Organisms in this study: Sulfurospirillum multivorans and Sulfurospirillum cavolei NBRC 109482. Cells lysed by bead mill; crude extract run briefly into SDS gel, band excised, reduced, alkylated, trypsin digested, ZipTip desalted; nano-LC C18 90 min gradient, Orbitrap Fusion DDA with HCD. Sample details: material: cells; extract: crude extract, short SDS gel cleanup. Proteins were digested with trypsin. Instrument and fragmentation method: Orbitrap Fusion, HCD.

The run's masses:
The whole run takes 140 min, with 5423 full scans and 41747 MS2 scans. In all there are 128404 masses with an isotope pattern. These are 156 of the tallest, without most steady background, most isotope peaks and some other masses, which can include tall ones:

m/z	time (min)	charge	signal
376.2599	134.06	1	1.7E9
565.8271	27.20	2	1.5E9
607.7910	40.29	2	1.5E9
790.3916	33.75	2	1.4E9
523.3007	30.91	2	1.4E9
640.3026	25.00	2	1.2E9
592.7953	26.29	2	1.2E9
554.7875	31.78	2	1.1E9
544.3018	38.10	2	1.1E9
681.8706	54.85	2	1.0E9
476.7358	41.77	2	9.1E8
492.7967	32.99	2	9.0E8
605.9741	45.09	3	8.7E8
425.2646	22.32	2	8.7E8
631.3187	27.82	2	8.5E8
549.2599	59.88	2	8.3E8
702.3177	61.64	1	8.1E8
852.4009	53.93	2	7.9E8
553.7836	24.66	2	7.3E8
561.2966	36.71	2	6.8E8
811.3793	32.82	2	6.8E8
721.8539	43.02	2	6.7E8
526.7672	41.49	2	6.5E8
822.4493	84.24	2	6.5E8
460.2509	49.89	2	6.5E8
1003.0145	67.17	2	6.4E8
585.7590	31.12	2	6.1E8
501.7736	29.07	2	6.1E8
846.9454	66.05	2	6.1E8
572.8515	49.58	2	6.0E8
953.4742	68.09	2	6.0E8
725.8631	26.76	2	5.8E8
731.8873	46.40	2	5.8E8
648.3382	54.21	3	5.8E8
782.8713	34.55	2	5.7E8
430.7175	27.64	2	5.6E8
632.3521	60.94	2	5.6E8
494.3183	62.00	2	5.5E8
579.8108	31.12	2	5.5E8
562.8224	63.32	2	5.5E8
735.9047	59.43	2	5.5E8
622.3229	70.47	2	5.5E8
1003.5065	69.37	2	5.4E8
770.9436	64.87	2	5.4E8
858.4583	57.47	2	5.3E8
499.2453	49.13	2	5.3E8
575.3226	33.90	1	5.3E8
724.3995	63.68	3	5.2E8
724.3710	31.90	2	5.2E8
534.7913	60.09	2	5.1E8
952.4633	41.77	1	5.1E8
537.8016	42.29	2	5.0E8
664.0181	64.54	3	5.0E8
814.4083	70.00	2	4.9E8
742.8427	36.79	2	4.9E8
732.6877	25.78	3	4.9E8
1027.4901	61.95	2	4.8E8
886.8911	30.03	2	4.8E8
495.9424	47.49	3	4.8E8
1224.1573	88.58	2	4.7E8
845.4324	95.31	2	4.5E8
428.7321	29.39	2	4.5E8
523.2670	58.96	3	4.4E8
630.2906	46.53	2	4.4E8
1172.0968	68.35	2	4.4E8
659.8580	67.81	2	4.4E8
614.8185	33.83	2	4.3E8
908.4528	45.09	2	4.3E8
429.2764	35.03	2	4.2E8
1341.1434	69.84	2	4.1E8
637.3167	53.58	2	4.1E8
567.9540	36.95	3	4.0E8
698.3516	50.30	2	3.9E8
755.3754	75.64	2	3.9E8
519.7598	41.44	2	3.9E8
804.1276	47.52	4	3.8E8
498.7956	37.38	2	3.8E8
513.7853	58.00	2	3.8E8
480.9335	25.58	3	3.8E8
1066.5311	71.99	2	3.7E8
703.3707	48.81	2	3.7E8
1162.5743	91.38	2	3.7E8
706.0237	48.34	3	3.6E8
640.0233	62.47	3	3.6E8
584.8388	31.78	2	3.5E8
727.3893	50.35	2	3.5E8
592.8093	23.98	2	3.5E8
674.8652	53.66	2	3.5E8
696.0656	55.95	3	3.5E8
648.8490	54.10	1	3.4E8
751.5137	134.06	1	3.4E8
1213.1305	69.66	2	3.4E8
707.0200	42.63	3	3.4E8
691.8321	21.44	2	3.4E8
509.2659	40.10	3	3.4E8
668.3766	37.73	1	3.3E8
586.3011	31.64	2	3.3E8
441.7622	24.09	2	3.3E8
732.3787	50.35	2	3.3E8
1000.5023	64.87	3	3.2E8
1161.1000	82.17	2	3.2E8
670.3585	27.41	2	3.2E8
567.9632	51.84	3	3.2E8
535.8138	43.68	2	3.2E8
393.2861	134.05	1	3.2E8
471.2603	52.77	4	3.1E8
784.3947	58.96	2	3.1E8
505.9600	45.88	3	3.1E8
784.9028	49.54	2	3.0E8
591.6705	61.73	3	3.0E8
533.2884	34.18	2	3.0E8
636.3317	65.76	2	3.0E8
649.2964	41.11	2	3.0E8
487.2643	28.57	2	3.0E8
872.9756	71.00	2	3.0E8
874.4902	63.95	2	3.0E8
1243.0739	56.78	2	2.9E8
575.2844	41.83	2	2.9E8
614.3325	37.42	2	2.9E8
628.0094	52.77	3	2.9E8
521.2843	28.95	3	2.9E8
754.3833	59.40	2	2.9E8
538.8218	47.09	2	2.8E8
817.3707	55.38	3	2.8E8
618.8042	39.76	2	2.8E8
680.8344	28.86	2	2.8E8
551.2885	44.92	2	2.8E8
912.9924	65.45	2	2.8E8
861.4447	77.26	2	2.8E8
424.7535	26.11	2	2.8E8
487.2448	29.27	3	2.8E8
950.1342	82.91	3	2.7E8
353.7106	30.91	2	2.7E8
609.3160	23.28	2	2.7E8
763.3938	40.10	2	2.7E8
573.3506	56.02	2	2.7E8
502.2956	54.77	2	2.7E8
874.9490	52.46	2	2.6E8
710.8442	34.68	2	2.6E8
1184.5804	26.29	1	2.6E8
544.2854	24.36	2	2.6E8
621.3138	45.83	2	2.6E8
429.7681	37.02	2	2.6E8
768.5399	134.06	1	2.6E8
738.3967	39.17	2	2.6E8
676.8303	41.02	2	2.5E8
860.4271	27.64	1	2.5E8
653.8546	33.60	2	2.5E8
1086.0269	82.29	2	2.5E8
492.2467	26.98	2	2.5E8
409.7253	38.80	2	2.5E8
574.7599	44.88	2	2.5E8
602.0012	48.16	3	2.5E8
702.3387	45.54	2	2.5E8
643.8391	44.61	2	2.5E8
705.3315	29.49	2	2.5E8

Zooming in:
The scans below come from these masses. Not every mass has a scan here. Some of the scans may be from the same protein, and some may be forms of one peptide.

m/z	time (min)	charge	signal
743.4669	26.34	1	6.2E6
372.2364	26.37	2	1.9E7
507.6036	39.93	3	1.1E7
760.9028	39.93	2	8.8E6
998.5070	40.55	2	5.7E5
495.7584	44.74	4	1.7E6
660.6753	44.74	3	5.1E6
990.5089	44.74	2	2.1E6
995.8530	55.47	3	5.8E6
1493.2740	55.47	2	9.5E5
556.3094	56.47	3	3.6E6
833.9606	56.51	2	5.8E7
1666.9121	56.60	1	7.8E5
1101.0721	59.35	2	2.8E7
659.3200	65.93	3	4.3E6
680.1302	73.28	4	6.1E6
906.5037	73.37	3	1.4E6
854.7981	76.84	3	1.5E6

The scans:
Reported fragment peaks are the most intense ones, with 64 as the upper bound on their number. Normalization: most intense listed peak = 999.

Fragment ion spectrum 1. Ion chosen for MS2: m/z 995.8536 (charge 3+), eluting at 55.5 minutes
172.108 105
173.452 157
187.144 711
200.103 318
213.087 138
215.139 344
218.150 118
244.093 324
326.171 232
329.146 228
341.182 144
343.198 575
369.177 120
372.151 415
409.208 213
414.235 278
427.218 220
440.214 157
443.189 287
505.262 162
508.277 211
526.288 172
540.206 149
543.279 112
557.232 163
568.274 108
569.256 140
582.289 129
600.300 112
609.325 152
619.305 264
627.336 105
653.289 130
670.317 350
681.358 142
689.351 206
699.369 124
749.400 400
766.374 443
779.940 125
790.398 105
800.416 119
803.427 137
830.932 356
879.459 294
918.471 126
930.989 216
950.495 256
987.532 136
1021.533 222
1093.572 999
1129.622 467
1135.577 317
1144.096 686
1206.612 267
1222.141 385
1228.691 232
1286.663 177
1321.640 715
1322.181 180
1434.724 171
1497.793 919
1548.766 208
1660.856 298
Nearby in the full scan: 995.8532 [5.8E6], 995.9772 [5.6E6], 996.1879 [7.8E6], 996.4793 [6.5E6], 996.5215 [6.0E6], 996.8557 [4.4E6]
Possible sequences:
#1 TIQAEGVTPDITVYPGDVPTKANEQTLK | 0.99
Fragment assignments: int. QA-CO at 172.108 | a2 at 187.144 | int. QA at 200.103 | int. PD at 213.087 | b2 at 215.139 | b3-NH3 at 326.171 | int. QAE at 329.146 | b3 at 343.198 | int. PGDV at 369.177 | b4 at 414.235 | int. TPDI at 427.218 | y9-NH3++ at 508.277 | int. PDITV at 526.288 | b5 at 543.279 | b6-H2O at 582.289 | b6 at 600.300 | b7-H2O at 681.358 | int. PDITVY at 689.351 | b7 at 699.369 | y14++ at 749.400 | b8 at 800.416 | y7 at 803.427 | y15++ at 830.932 | b9-H2O at 879.459 | y17++ at 930.989 | y18++ at 987.532 | y20++ at 1093.572 | y10 at 1129.622 | y21-NH3++ at 1135.577 | y21++ at 1144.096 | y23++ at 1222.141 | y11 at 1228.691 | y24++ at 1286.663 | y25++ at 1322.181 | y14 at 1497.793 | y15 at 1660.856
Likely co-fragmented peptide: DQQANIDANAALFNSAEAK, charge 2, m/z 995.98; its peaks: y2 at 218.150 | b2 at 244.093 | b3 at 372.151 | b4 at 443.189 | y5 at 505.262 | b5 at 557.232 | y6 at 619.305 | b6 at 670.317 | y7 at 766.374 | y9 at 950.495 | y10 at 1021.533 | y12 at 1206.612 | y13 at 1321.640 | y14 at 1434.724 | y15 at 1548.766

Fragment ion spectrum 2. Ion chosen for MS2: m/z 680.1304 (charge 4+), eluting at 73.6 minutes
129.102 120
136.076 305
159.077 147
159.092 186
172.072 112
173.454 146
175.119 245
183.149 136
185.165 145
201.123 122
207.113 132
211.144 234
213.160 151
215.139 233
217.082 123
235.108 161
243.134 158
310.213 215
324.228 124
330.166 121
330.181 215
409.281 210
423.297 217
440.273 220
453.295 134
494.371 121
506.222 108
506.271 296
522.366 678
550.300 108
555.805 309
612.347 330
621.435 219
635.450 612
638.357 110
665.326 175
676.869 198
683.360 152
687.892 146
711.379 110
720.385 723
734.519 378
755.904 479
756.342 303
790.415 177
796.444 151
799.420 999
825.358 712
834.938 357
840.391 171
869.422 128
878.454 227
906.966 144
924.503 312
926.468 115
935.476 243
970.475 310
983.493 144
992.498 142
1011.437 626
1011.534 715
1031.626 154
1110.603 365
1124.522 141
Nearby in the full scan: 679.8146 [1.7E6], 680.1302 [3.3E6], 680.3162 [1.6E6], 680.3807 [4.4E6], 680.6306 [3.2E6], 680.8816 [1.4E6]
Possible sequences:
#1 LPLVVLVNGGSASASEIVSGALQDHKR | 0.98
Fragment assignments: int. SA at 159.077 | int. NG at 172.072 | y1 at 175.119 | a2 at 183.149 | int. LV-CO at 185.165 | b2 at 211.144 | int. LV at 213.160 | int. EI-CO at 215.139 | int. SE at 217.082 | int. EI at 243.134 | int. PLV at 310.213 | b3 at 324.228 | int. SEI at 330.166 | int. PLVV at 409.281 | b4 at 423.297 | y3 at 440.273 | a5 at 494.371 | y9++ at 506.271 | b5 at 522.366 | y10++ at 555.805 | y11++ at 612.347 | int. PLVVLV at 621.435 | b6 at 635.450 | y12++ at 676.869 | y5 at 683.360 | y13-H2O++ at 711.379 | y13++ at 720.385 | b7 at 734.519 | y14++ at 755.904 | y15-H2O++ at 790.415 | y6 at 796.444 | y15++ at 799.420 | y16++ at 834.938 | y17++ at 878.454 | y18++ at 906.966 | y8 at 924.503 | y19-H2O++ at 926.468 | y19++ at 935.476 | y20-H2O++ at 983.493 | y20++ at 992.498 | y9 at 1011.534 | b11-H2O at 1031.626 | y10 at 1110.603

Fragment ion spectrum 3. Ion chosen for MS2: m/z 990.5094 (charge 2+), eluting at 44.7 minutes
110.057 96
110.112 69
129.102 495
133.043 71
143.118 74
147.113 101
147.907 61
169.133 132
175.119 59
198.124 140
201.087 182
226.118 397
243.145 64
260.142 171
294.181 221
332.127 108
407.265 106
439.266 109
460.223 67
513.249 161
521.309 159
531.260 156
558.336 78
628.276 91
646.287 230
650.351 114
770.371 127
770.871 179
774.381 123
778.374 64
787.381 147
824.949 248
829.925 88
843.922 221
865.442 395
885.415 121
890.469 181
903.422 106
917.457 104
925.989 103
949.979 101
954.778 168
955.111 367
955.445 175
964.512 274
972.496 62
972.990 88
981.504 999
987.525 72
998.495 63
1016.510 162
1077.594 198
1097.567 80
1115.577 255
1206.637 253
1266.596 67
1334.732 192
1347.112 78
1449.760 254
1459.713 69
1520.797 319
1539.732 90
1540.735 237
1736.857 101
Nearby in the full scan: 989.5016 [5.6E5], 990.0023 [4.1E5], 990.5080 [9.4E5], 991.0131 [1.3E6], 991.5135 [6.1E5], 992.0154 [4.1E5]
Possible sequences:
#1 EAMKADKEIVSQENLFK | 0.99
Fragment assignments: y1-H2O at 129.102 | y1 at 147.113 | b2 at 201.087 | int. MK at 260.142 | y2 at 294.181 | b3 at 332.127 | y3 at 407.265 | b4 at 460.223 | b5-H2O at 513.249 | y4 at 521.309 | b5 at 531.260 | b6-H2O at 628.276 | b6 at 646.287 | y5 at 650.351 | b7 at 774.381 | b14-H2O++ at 778.374 | b14++ at 787.381 | y14++ at 824.949 | b15++ at 843.922 | y7 at 865.442 | b8-H2O at 885.415 | y15++ at 890.469 | b8 at 903.422 | b16++ at 917.457 | y16++ at 925.989 | y8 at 964.512 | prec-H2O++ at 981.504 | b9-H2O at 998.495 | b9 at 1016.510 | y9 at 1077.594 | b10-H2O at 1097.567 | b10 at 1115.577 | y10 at 1206.637 | y11 at 1334.732 | y12 at 1449.760 | b13 at 1459.713 | y13 at 1520.797

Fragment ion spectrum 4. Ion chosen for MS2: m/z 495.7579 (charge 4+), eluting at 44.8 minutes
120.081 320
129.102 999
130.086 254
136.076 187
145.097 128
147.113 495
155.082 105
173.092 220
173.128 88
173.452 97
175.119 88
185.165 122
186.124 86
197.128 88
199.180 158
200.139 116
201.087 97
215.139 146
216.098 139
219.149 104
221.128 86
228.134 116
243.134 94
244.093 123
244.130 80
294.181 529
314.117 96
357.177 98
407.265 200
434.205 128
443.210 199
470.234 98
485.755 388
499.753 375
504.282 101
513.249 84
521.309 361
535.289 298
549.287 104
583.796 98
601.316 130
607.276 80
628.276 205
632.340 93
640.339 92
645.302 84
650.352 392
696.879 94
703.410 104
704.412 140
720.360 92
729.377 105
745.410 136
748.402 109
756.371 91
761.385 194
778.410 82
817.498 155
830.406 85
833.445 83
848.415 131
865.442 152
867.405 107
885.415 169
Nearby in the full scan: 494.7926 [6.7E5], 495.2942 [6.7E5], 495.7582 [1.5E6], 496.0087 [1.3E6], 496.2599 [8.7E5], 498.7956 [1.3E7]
Same neutral mass as scan 3, at another charge and at about the same time. The peaks in common include scan 3's b2, y1, y2, y3, y4, y5 and y7.
Possible sequences:
#1 EAMKADKEIVSQENLFK | 0.99
Fragment assignments: imm. F at 120.081 | y1-H2O at 129.102 | y1-NH3 at 130.086 | y1 at 147.113 | a2 at 173.092 | int. KA at 200.139 | b2 at 201.087 | int. EI-CO at 215.139 | int. SQ at 216.098 | int. NL at 228.134 | int. EI at 243.134 | int. EN at 244.093 | int. DK at 244.130 | y2 at 294.181 | b3-H2O at 314.117 | int. ENL at 357.177 | y3 at 407.265 | b8-H2O++ at 443.210 | b9-H2O++ at 499.753 | y4-NH3 at 504.282 | b5-H2O at 513.249 | y4 at 521.309 | b10-H2O++ at 549.287 | b6-H2O at 628.276 | y5-H2O at 632.340 | y5 at 650.352 | b7-H2O at 756.371 | y6-NH3 at 761.385 | y6 at 778.410 | y7-NH3 at 848.415 | y7 at 865.442 | b8-H2O at 885.415

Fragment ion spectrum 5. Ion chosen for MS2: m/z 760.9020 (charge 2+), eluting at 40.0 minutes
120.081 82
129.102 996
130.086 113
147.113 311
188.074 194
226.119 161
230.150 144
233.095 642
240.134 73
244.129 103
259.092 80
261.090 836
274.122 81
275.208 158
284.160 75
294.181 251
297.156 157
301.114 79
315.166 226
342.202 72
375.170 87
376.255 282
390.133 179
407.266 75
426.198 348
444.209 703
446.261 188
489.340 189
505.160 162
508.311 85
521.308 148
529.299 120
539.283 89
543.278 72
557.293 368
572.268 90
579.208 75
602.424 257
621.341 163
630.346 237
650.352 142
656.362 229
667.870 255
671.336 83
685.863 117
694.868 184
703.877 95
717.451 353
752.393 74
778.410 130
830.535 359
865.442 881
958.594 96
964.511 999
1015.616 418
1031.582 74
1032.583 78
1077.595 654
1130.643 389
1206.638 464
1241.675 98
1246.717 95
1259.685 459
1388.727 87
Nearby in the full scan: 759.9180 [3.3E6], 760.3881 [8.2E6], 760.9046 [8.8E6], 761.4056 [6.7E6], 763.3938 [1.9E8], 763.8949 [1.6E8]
Against scan 4, the neutral mass is about 459.21 Da lighter. Recurring here: scan 4's y1, y2, y3, y4, y5, y6 and y7.
Possible sequences:
#1 ADKEIVSQENLFK | 0.99
Fragment assignments: imm. F at 120.081 | y1-H2O at 129.102 | y1-NH3 at 130.086 | y1 at 147.113 | int. DK at 244.129 | y2 at 294.181 | b3-H2O at 297.156 | b3 at 315.166 | int. EIV at 342.202 | y3 at 407.266 | b4-H2O at 426.198 | b4 at 444.209 | y4 at 521.308 | a5 at 529.299 | b5-H2O at 539.283 | b5 at 557.293 | y5 at 650.352 | b6 at 656.362 | y11++ at 667.870 | prec-NH3++ at 752.393 | y6 at 778.410 | y7 at 865.442 | y8 at 964.511 | y9 at 1077.595 | y10 at 1206.638
Likely co-fragmented peptide: MEEDGQIDLLTKK, charge 2, m/z 760.39; its peaks: b2 at 261.090 | y2 at 275.208 | y3 at 376.255 | b3 at 390.133 | y4 at 489.340 | b4 at 505.160 | y5 at 602.424 | y6 at 717.451 | y7 at 830.535 | y8 at 958.594 | y9 at 1015.616 | y10 at 1130.643 | y11 at 1259.685 | y12 at 1388.727

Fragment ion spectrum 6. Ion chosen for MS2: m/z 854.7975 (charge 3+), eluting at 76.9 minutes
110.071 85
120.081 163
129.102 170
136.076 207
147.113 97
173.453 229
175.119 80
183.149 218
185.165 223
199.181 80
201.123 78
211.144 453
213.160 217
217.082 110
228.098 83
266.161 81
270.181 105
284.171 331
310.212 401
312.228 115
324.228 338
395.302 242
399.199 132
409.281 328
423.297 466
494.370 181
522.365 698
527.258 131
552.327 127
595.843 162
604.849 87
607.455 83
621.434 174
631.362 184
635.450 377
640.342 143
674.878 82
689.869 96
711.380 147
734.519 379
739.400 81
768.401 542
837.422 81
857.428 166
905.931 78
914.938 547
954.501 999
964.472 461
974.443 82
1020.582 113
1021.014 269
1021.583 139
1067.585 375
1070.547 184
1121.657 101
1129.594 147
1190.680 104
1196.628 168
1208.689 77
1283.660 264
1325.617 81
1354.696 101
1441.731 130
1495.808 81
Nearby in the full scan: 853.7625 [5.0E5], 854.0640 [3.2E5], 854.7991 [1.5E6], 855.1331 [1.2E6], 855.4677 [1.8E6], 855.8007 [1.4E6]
Against scan 2, this peptide measures about 155.12 Da lighter. Recurring here: scan 2's b2, b3, b4, b5, b6 and b7. Moved by the same mass, divided by the ion's charge: scan 2's y20++ to 914.938 (y19++ here).
Possible sequences:
#1 LPLVVLVN[Deamidated]GGSASASEIVSGALQDHK | 0.98
Fragment assignments: imm. H at 110.071 | y1-H2O at 129.102 | y1 at 147.113 | a2 at 183.149 | int. LV-CO at 185.165 | b2 at 211.144 | int. LV at 213.160 | int. SE at 217.082 | y2-H2O at 266.161 | y2 at 284.171 | int. PLV at 310.212 | int. LVV at 312.228 | b3 at 324.228 | a4 at 395.302 | y3 at 399.199 | int. PLVV at 409.281 | b4 at 423.297 | a5 at 494.370 | b5 at 522.365 | y4 at 527.258 | a6 at 607.455 | int. PLVVLV at 621.434 | b6 at 635.450 | y5 at 640.342 | y6 at 711.380 | b7 at 734.519 | y7 at 768.401 | y8-H2O at 837.422 | y18++ at 857.428 | y19-H2O++ at 905.931 | y19++ at 914.938 | y9 at 954.501 | y20++ at 964.472 | y21++ at 1021.014 | y10 at 1067.585 | y22++ at 1070.547 | b12 at 1121.657 | b13-H2O at 1190.680 | y11 at 1196.628 | b13 at 1208.689 | y12 at 1283.660 | y13 at 1354.696 | y14 at 1441.731 | b16 at 1495.808

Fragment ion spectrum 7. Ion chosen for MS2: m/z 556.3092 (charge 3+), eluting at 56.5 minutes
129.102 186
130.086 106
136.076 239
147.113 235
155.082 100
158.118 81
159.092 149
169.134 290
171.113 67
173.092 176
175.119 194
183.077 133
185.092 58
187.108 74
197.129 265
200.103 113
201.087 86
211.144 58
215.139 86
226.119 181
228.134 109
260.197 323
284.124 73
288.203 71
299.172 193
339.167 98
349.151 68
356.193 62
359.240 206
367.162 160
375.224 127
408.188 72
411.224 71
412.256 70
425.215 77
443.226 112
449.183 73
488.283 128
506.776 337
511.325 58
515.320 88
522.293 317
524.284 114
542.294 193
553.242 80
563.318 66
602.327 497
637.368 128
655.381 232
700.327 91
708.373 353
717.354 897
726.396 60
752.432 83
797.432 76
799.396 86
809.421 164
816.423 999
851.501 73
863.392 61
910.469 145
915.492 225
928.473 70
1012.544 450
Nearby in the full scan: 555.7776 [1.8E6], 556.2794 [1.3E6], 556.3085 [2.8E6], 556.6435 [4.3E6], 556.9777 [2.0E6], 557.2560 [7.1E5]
Possible sequences:
#1 GSVQAVLPVVDNEAIR | 0.99
Fragment assignments: int. PV-CO at 169.134 | int. AV at 171.113 | int. EA-CO at 173.092 | y1 at 175.119 | int. EA-H2O at 183.077 | int. SV at 187.108 | int. PV at 197.129 | int. QA at 200.103 | int. EA at 201.087 | int. LP at 211.144 | b3-H2O at 226.119 | int. VQ at 228.134 | y2 at 288.203 | int. VQA at 299.172 | y3 at 359.240 | int. PVVD at 411.224 | int. QAVL at 412.256 | b5-H2O at 425.215 | b5 at 443.226 | y4 at 488.283 | y9++ at 506.776 | b6-H2O at 524.284 | b6 at 542.294 | y10++ at 563.318 | y5 at 602.327 | b7-H2O at 637.368 | b7 at 655.381 | y6-NH3 at 700.327 | y6 at 717.354 | b8 at 752.432 | y7-NH3 at 799.396 | y7 at 816.423 | b9 at 851.501 | y8 at 915.492 | y9 at 1012.544

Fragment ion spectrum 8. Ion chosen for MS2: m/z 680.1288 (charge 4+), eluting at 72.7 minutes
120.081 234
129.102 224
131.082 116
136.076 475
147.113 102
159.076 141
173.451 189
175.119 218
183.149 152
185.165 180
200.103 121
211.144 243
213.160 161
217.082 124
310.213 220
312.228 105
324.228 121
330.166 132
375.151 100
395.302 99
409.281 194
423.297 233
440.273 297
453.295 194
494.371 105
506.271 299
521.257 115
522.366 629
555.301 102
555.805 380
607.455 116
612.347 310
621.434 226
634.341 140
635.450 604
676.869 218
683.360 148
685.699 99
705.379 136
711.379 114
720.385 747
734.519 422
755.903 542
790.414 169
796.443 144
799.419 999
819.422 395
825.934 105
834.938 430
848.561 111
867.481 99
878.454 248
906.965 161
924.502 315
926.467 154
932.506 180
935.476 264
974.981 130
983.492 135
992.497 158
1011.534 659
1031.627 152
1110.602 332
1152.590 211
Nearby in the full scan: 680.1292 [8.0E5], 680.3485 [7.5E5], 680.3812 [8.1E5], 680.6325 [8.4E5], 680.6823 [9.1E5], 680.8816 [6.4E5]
Same precursor as scan 2. Recurring here: scan 2's y13++, y14++, y15++, y16++, y17++, y18++, y19++ and y20++.
Possible sequences:
#1 LPLVVLVNGGSASASEIVSGALQDHKR | 0.95
Fragment assignments: int. SA-CO at 131.082 | int. SA at 159.076 | y1 at 175.119 | a2 at 183.149 | int. LV-CO at 185.165 | b2 at 211.144 | int. LV at 213.160 | int. SE at 217.082 | int. PLV at 310.213 | int. LVV at 312.228 | b3 at 324.228 | int. SEI at 330.166 | int. SASE at 375.151 | a4 at 395.302 | int. PLVV at 409.281 | b4 at 423.297 | y3 at 440.273 | a5 at 494.371 | y9++ at 506.271 | b5 at 522.366 | y4 at 555.301 | y10++ at 555.805 | a6 at 607.455 | y11++ at 612.347 | int. PLVVLV at 621.434 | b6 at 635.450 | y12++ at 676.869 | y5 at 683.360 | y13-H2O++ at 711.379 | y13++ at 720.385 | b7 at 734.519 | y14++ at 755.903 | y15-H2O++ at 790.414 | y6 at 796.443 | y15++ at 799.419 | y16-H2O++ at 825.934 | y16++ at 834.938 | b8 at 848.561 | y7 at 867.481 | y17++ at 878.454 | y18++ at 906.965 | y8 at 924.502 | y19-H2O++ at 926.467 | y19++ at 935.476 | y20-H2O++ at 983.492 | y20++ at 992.497 | y9 at 1011.534 | b11-H2O at 1031.627 | y10 at 1110.602

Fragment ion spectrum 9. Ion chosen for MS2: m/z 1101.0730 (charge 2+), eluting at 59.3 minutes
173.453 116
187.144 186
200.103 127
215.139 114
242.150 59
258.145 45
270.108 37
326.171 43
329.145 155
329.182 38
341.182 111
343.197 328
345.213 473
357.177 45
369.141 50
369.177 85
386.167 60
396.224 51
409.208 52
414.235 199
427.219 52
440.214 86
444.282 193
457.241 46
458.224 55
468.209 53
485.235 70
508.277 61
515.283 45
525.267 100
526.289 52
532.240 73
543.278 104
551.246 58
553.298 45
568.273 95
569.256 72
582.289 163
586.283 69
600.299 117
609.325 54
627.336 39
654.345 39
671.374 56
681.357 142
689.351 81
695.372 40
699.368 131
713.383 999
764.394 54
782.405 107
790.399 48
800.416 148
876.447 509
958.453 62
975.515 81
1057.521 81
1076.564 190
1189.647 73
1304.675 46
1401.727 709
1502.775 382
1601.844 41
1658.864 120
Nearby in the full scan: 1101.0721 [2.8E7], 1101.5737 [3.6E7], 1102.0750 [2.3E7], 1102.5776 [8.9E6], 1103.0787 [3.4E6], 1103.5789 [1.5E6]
Relative to scan 1, the neutral mass is about 784.41 Da lighter. Shared peaks include scan 1's b2, b3, b4, b5, b6, b7 and b8. Shifted by that mass: scan 1's y10 to 345.213 (y3 here), y11 to 444.282 (y4 here), y14 to 713.383 (y7 here), y15 to 876.447 (y8 here).
Possible sequences:
#1 TIQAEGVTPDITVYPGDVPTK | 0.99
Fragment assignments: a2 at 187.144 | int. QA at 200.103 | b2 at 215.139 | int. IQ at 242.150 | int. GVT at 258.145 | int. PGD at 270.108 | b3-NH3 at 326.171 | int. QAE at 329.145 | b3 at 343.197 | y3 at 345.213 | int. AEGV at 357.177 | int. PGDV at 369.177 | int. QAEG at 386.167 | b4-H2O at 396.224 | b4 at 414.235 | int. TPDI at 427.219 | y4 at 444.282 | a5 at 515.283 | b5-H2O at 525.267 | int. PDITV at 526.289 | b5 at 543.278 | b6-H2O at 582.289 | b6 at 600.299 | a7 at 671.374 | b7-H2O at 681.357 | int. PDITVY at 689.351 | y7-H2O at 695.372 | b7 at 699.368 | y7 at 713.383 | b8-H2O at 782.405 | b8 at 800.416 | y8 at 876.447 | y9 at 975.515 | y10 at 1076.564 | y11 at 1189.647 | y12 at 1304.675 | y13 at 1401.727 | y14 at 1502.775 | y15 at 1601.844 | y16 at 1658.864

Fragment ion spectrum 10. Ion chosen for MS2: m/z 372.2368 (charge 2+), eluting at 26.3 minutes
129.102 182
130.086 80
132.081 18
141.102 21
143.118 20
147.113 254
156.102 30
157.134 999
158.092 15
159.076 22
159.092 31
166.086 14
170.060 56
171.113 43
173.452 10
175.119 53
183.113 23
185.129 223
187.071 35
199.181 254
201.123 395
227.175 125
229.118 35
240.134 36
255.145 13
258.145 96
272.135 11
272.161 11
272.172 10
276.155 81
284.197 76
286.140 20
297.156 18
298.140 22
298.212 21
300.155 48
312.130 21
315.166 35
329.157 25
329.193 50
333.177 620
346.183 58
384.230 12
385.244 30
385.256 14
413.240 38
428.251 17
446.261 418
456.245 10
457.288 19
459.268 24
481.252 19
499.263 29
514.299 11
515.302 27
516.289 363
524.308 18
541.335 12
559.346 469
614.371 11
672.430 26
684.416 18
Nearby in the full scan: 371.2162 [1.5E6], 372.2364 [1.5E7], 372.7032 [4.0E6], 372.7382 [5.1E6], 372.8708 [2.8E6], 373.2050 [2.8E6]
Possible sequences:
#1 AIIIGEK | 0.99
Fragment assignments: y1-H2O at 129.102 | y1-NH3 at 130.086 | int. IG-CO at 143.118 | y1 at 147.113 | a2 at 157.134 | int. GE-CO at 159.076 | int. IG at 171.113 | b2 at 185.129 | int. GE at 187.071 | int. II-CO at 199.181 | int. II at 227.175 | y2-H2O at 258.145 | y2 at 276.155 | int. IIG at 284.197 | b3 at 298.212 | int. IGE at 300.155 | y3-H2O at 315.166 | y3 at 333.177 | int. IIGE at 413.240 | y4-H2O at 428.251 | y4 at 446.261 | y5-H2O at 541.335 | y5 at 559.346 | y6 at 672.430
Likely co-fragmented peptide: DIGLGNR, charge 2, m/z 372.70; its peaks: y1 at 175.119 | b2 at 229.118 | b3 at 286.140 | y3 at 346.183 | b5 at 456.245 | y4 at 459.268 | y5 at 516.289

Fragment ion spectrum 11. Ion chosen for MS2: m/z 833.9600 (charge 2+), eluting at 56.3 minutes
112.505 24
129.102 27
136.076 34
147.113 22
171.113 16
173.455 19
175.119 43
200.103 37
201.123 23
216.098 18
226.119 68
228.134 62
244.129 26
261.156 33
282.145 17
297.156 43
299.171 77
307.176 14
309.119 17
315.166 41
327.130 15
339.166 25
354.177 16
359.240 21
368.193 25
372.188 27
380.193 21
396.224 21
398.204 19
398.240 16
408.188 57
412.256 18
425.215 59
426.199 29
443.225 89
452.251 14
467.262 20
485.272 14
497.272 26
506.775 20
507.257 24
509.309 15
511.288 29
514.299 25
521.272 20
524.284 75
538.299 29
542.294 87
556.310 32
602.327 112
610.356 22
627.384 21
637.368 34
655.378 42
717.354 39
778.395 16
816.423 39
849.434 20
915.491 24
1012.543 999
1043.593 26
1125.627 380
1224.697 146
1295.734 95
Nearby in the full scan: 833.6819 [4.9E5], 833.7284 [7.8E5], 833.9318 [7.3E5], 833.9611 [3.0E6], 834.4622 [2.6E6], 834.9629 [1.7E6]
The same neutral mass as scan 7, in a different charge state and at about the same time. The peaks in common include that scan's y1, y3, y5, y6, y7, y8, y9 and y9++.
Possible sequences:
#1 GSVQAVLPVVDNEAIR | 0.99
Fragment assignments: int. AV at 171.113 | y1 at 175.119 | int. QA at 200.103 | b3-H2O at 226.119 | int. VQ at 228.134 | b3 at 244.129 | int. SVQ-H2O at 297.156 | int. VQA at 299.171 | int. SVQ at 315.166 | b4-H2O at 354.177 | y3 at 359.240 | b4 at 372.188 | int. VQAV at 398.240 | int. QAVL at 412.256 | b5-H2O at 425.215 | b5-NH3 at 426.199 | b5 at 443.225 | y9++ at 506.775 | a6 at 514.299 | b6-H2O at 524.284 | b6 at 542.294 | y5 at 602.327 | a7 at 627.384 | b7-H2O at 637.368 | b7 at 655.378 | y6 at 717.354 | y7 at 816.423 | y8 at 915.491 | y9 at 1012.543 | y10 at 1125.627 | y11 at 1224.697 | y12 at 1295.734

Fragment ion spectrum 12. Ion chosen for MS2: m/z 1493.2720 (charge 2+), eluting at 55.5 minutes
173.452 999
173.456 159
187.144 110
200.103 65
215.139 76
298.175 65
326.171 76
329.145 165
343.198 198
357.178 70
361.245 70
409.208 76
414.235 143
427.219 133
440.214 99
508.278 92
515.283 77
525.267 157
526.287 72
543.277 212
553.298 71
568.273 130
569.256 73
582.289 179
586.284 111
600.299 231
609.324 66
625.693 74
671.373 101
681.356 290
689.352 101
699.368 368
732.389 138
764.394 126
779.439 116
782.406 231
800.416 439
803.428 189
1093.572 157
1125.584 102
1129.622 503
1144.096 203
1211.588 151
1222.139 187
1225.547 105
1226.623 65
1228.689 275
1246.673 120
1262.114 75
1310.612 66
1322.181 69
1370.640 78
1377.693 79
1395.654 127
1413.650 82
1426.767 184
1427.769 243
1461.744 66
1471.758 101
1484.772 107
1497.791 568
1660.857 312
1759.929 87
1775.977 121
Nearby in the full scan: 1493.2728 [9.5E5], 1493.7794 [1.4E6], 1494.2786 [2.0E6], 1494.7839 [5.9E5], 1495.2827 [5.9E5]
Same neutral mass as scan 1, in a different charge state and at about the same time. Recurring here: that scan's y10, y11, y14, y15, y20++, y21++, y23++ and y25++.
Possible sequences:
#1 TIQAEGVTPDITVYPGDVPTKANEQTLK | 0.99
Fragment assignments: a2 at 187.144 | int. QA at 200.103 | b2 at 215.139 | int. VTP at 298.175 | b3-NH3 at 326.171 | int. QAE at 329.145 | b3 at 343.198 | int. AEGV at 357.178 | y3 at 361.245 | b4 at 414.235 | int. TPDI at 427.219 | a5 at 515.283 | b5-H2O at 525.267 | int. PDITV at 526.287 | b5 at 543.277 | b6-H2O at 582.289 | b6 at 600.299 | a7 at 671.373 | b7-H2O at 681.356 | int. PDITVY at 689.352 | b7 at 699.368 | y6 at 732.389 | b8-H2O at 782.406 | b8 at 800.416 | y7 at 803.428 | y20++ at 1093.572 | b11 at 1125.584 | y10 at 1129.622 | y21++ at 1144.096 | y23++ at 1222.139 | b12 at 1226.623 | y11 at 1228.689 | y25++ at 1322.181 | y26-NH3++ at 1377.693 | prec-NH3++ at 1484.772 | y14 at 1497.791 | y15 at 1660.857 | y16 at 1759.929

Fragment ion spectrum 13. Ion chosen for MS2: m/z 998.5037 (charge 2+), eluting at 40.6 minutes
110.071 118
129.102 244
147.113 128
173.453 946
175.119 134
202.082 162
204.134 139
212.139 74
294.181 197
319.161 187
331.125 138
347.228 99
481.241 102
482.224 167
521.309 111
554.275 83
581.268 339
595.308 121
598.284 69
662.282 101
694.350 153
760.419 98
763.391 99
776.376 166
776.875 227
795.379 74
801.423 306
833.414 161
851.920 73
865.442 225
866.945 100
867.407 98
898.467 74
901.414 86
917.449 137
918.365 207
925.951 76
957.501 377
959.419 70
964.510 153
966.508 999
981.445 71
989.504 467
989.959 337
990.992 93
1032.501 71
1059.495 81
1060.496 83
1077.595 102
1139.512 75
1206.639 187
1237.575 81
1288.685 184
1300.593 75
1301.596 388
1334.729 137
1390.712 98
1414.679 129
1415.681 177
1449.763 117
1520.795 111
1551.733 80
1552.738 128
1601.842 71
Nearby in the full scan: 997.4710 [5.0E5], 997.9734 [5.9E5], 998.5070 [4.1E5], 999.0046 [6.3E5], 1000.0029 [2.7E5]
Relative to scan 3, this peptide measures about 15.99 Da heavier. The peaks in common include that scan's y4, y7, y8, y9, y10, y11, y12 and y13. Moved by the same mass, divided by the ion's charge: scan 3's b6 to 662.282, b9 to 1032.501, b14++ to 795.379, b15++ to 851.920, y15++ to 898.467.
Possible sequences:
#1 EAM[Oxidation]KADKEIVSQENLFK | 0.99
Fragment assignments: y1-H2O at 129.102 | y1 at 147.113 | y2 at 294.181 | y4 at 521.309 | y10-NH3++ at 595.308 | b6-CH4SO at 598.284 | b6 at 662.282 | b14++ at 795.379 | b15++ at 851.920 | y7 at 865.442 | y15++ at 898.467 | b8-H2O at 901.414 | y8 at 964.510 | prec-CH4SO++ at 966.508 | prec-H2O++ at 989.504 | b9 at 1032.501 | y9 at 1077.595 | y10 at 1206.639 | y11 at 1334.729 | y12 at 1449.763 | y13 at 1520.795
Likely co-fragmented peptide: NSEIHINQSAYYNVGER, charge 2, m/z 997.47; its peaks: y1 at 175.119 | b2 at 202.082 | b3 at 331.125 | b5 at 581.268 | b6 at 694.350 | y11 at 1300.593

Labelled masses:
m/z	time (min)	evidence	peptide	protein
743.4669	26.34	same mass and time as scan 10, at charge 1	AIIIGEK	prc2
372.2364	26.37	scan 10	AIIIGEK	prc2
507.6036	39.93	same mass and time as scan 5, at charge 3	ADKEIVSQENLFK	prc2
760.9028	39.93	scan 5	ADKEIVSQENLFK	prc2
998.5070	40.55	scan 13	EAM[Oxidation]KADKEIVSQENLFK	prc2
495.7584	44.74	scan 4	EAMKADKEIVSQENLFK	prc2
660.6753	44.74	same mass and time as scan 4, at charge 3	EAMKADKEIVSQENLFK	prc2
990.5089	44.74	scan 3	EAMKADKEIVSQENLFK	prc2
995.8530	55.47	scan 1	TIQAEGVTPDITVYPGDVPTKANEQTLK	prc2
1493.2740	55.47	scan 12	TIQAEGVTPDITVYPGDVPTKANEQTLK	prc2
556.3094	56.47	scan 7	GSVQAVLPVVDNEAIR	prc2
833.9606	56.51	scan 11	GSVQAVLPVVDNEAIR	prc2
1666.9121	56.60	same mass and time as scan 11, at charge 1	GSVQAVLPVVDNEAIR	prc2
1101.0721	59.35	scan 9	TIQAEGVTPDITVYPGDVPTK	prc2
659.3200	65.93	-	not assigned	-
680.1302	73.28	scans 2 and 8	LPLVVLVNGGSASASEIVSGALQDHKR	prc2
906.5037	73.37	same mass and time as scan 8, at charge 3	LPLVVLVNGGSASASEIVSGALQDHKR	prc2
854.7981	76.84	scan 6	LPLVVLVN[Deamidated]GGSASASEIVSGALQDHK	prc2

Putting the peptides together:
- Scans 1, 2, 3, 4, 5, 6, 7, 8, 9, 10, 11, 12 and 13: 8 peptides of Carboxy-terminal-processing protease (prc2, A0AA86DYI4). These scans cover residues 283-316, 321-336, 349-376 and 409-425 of its 443 residues.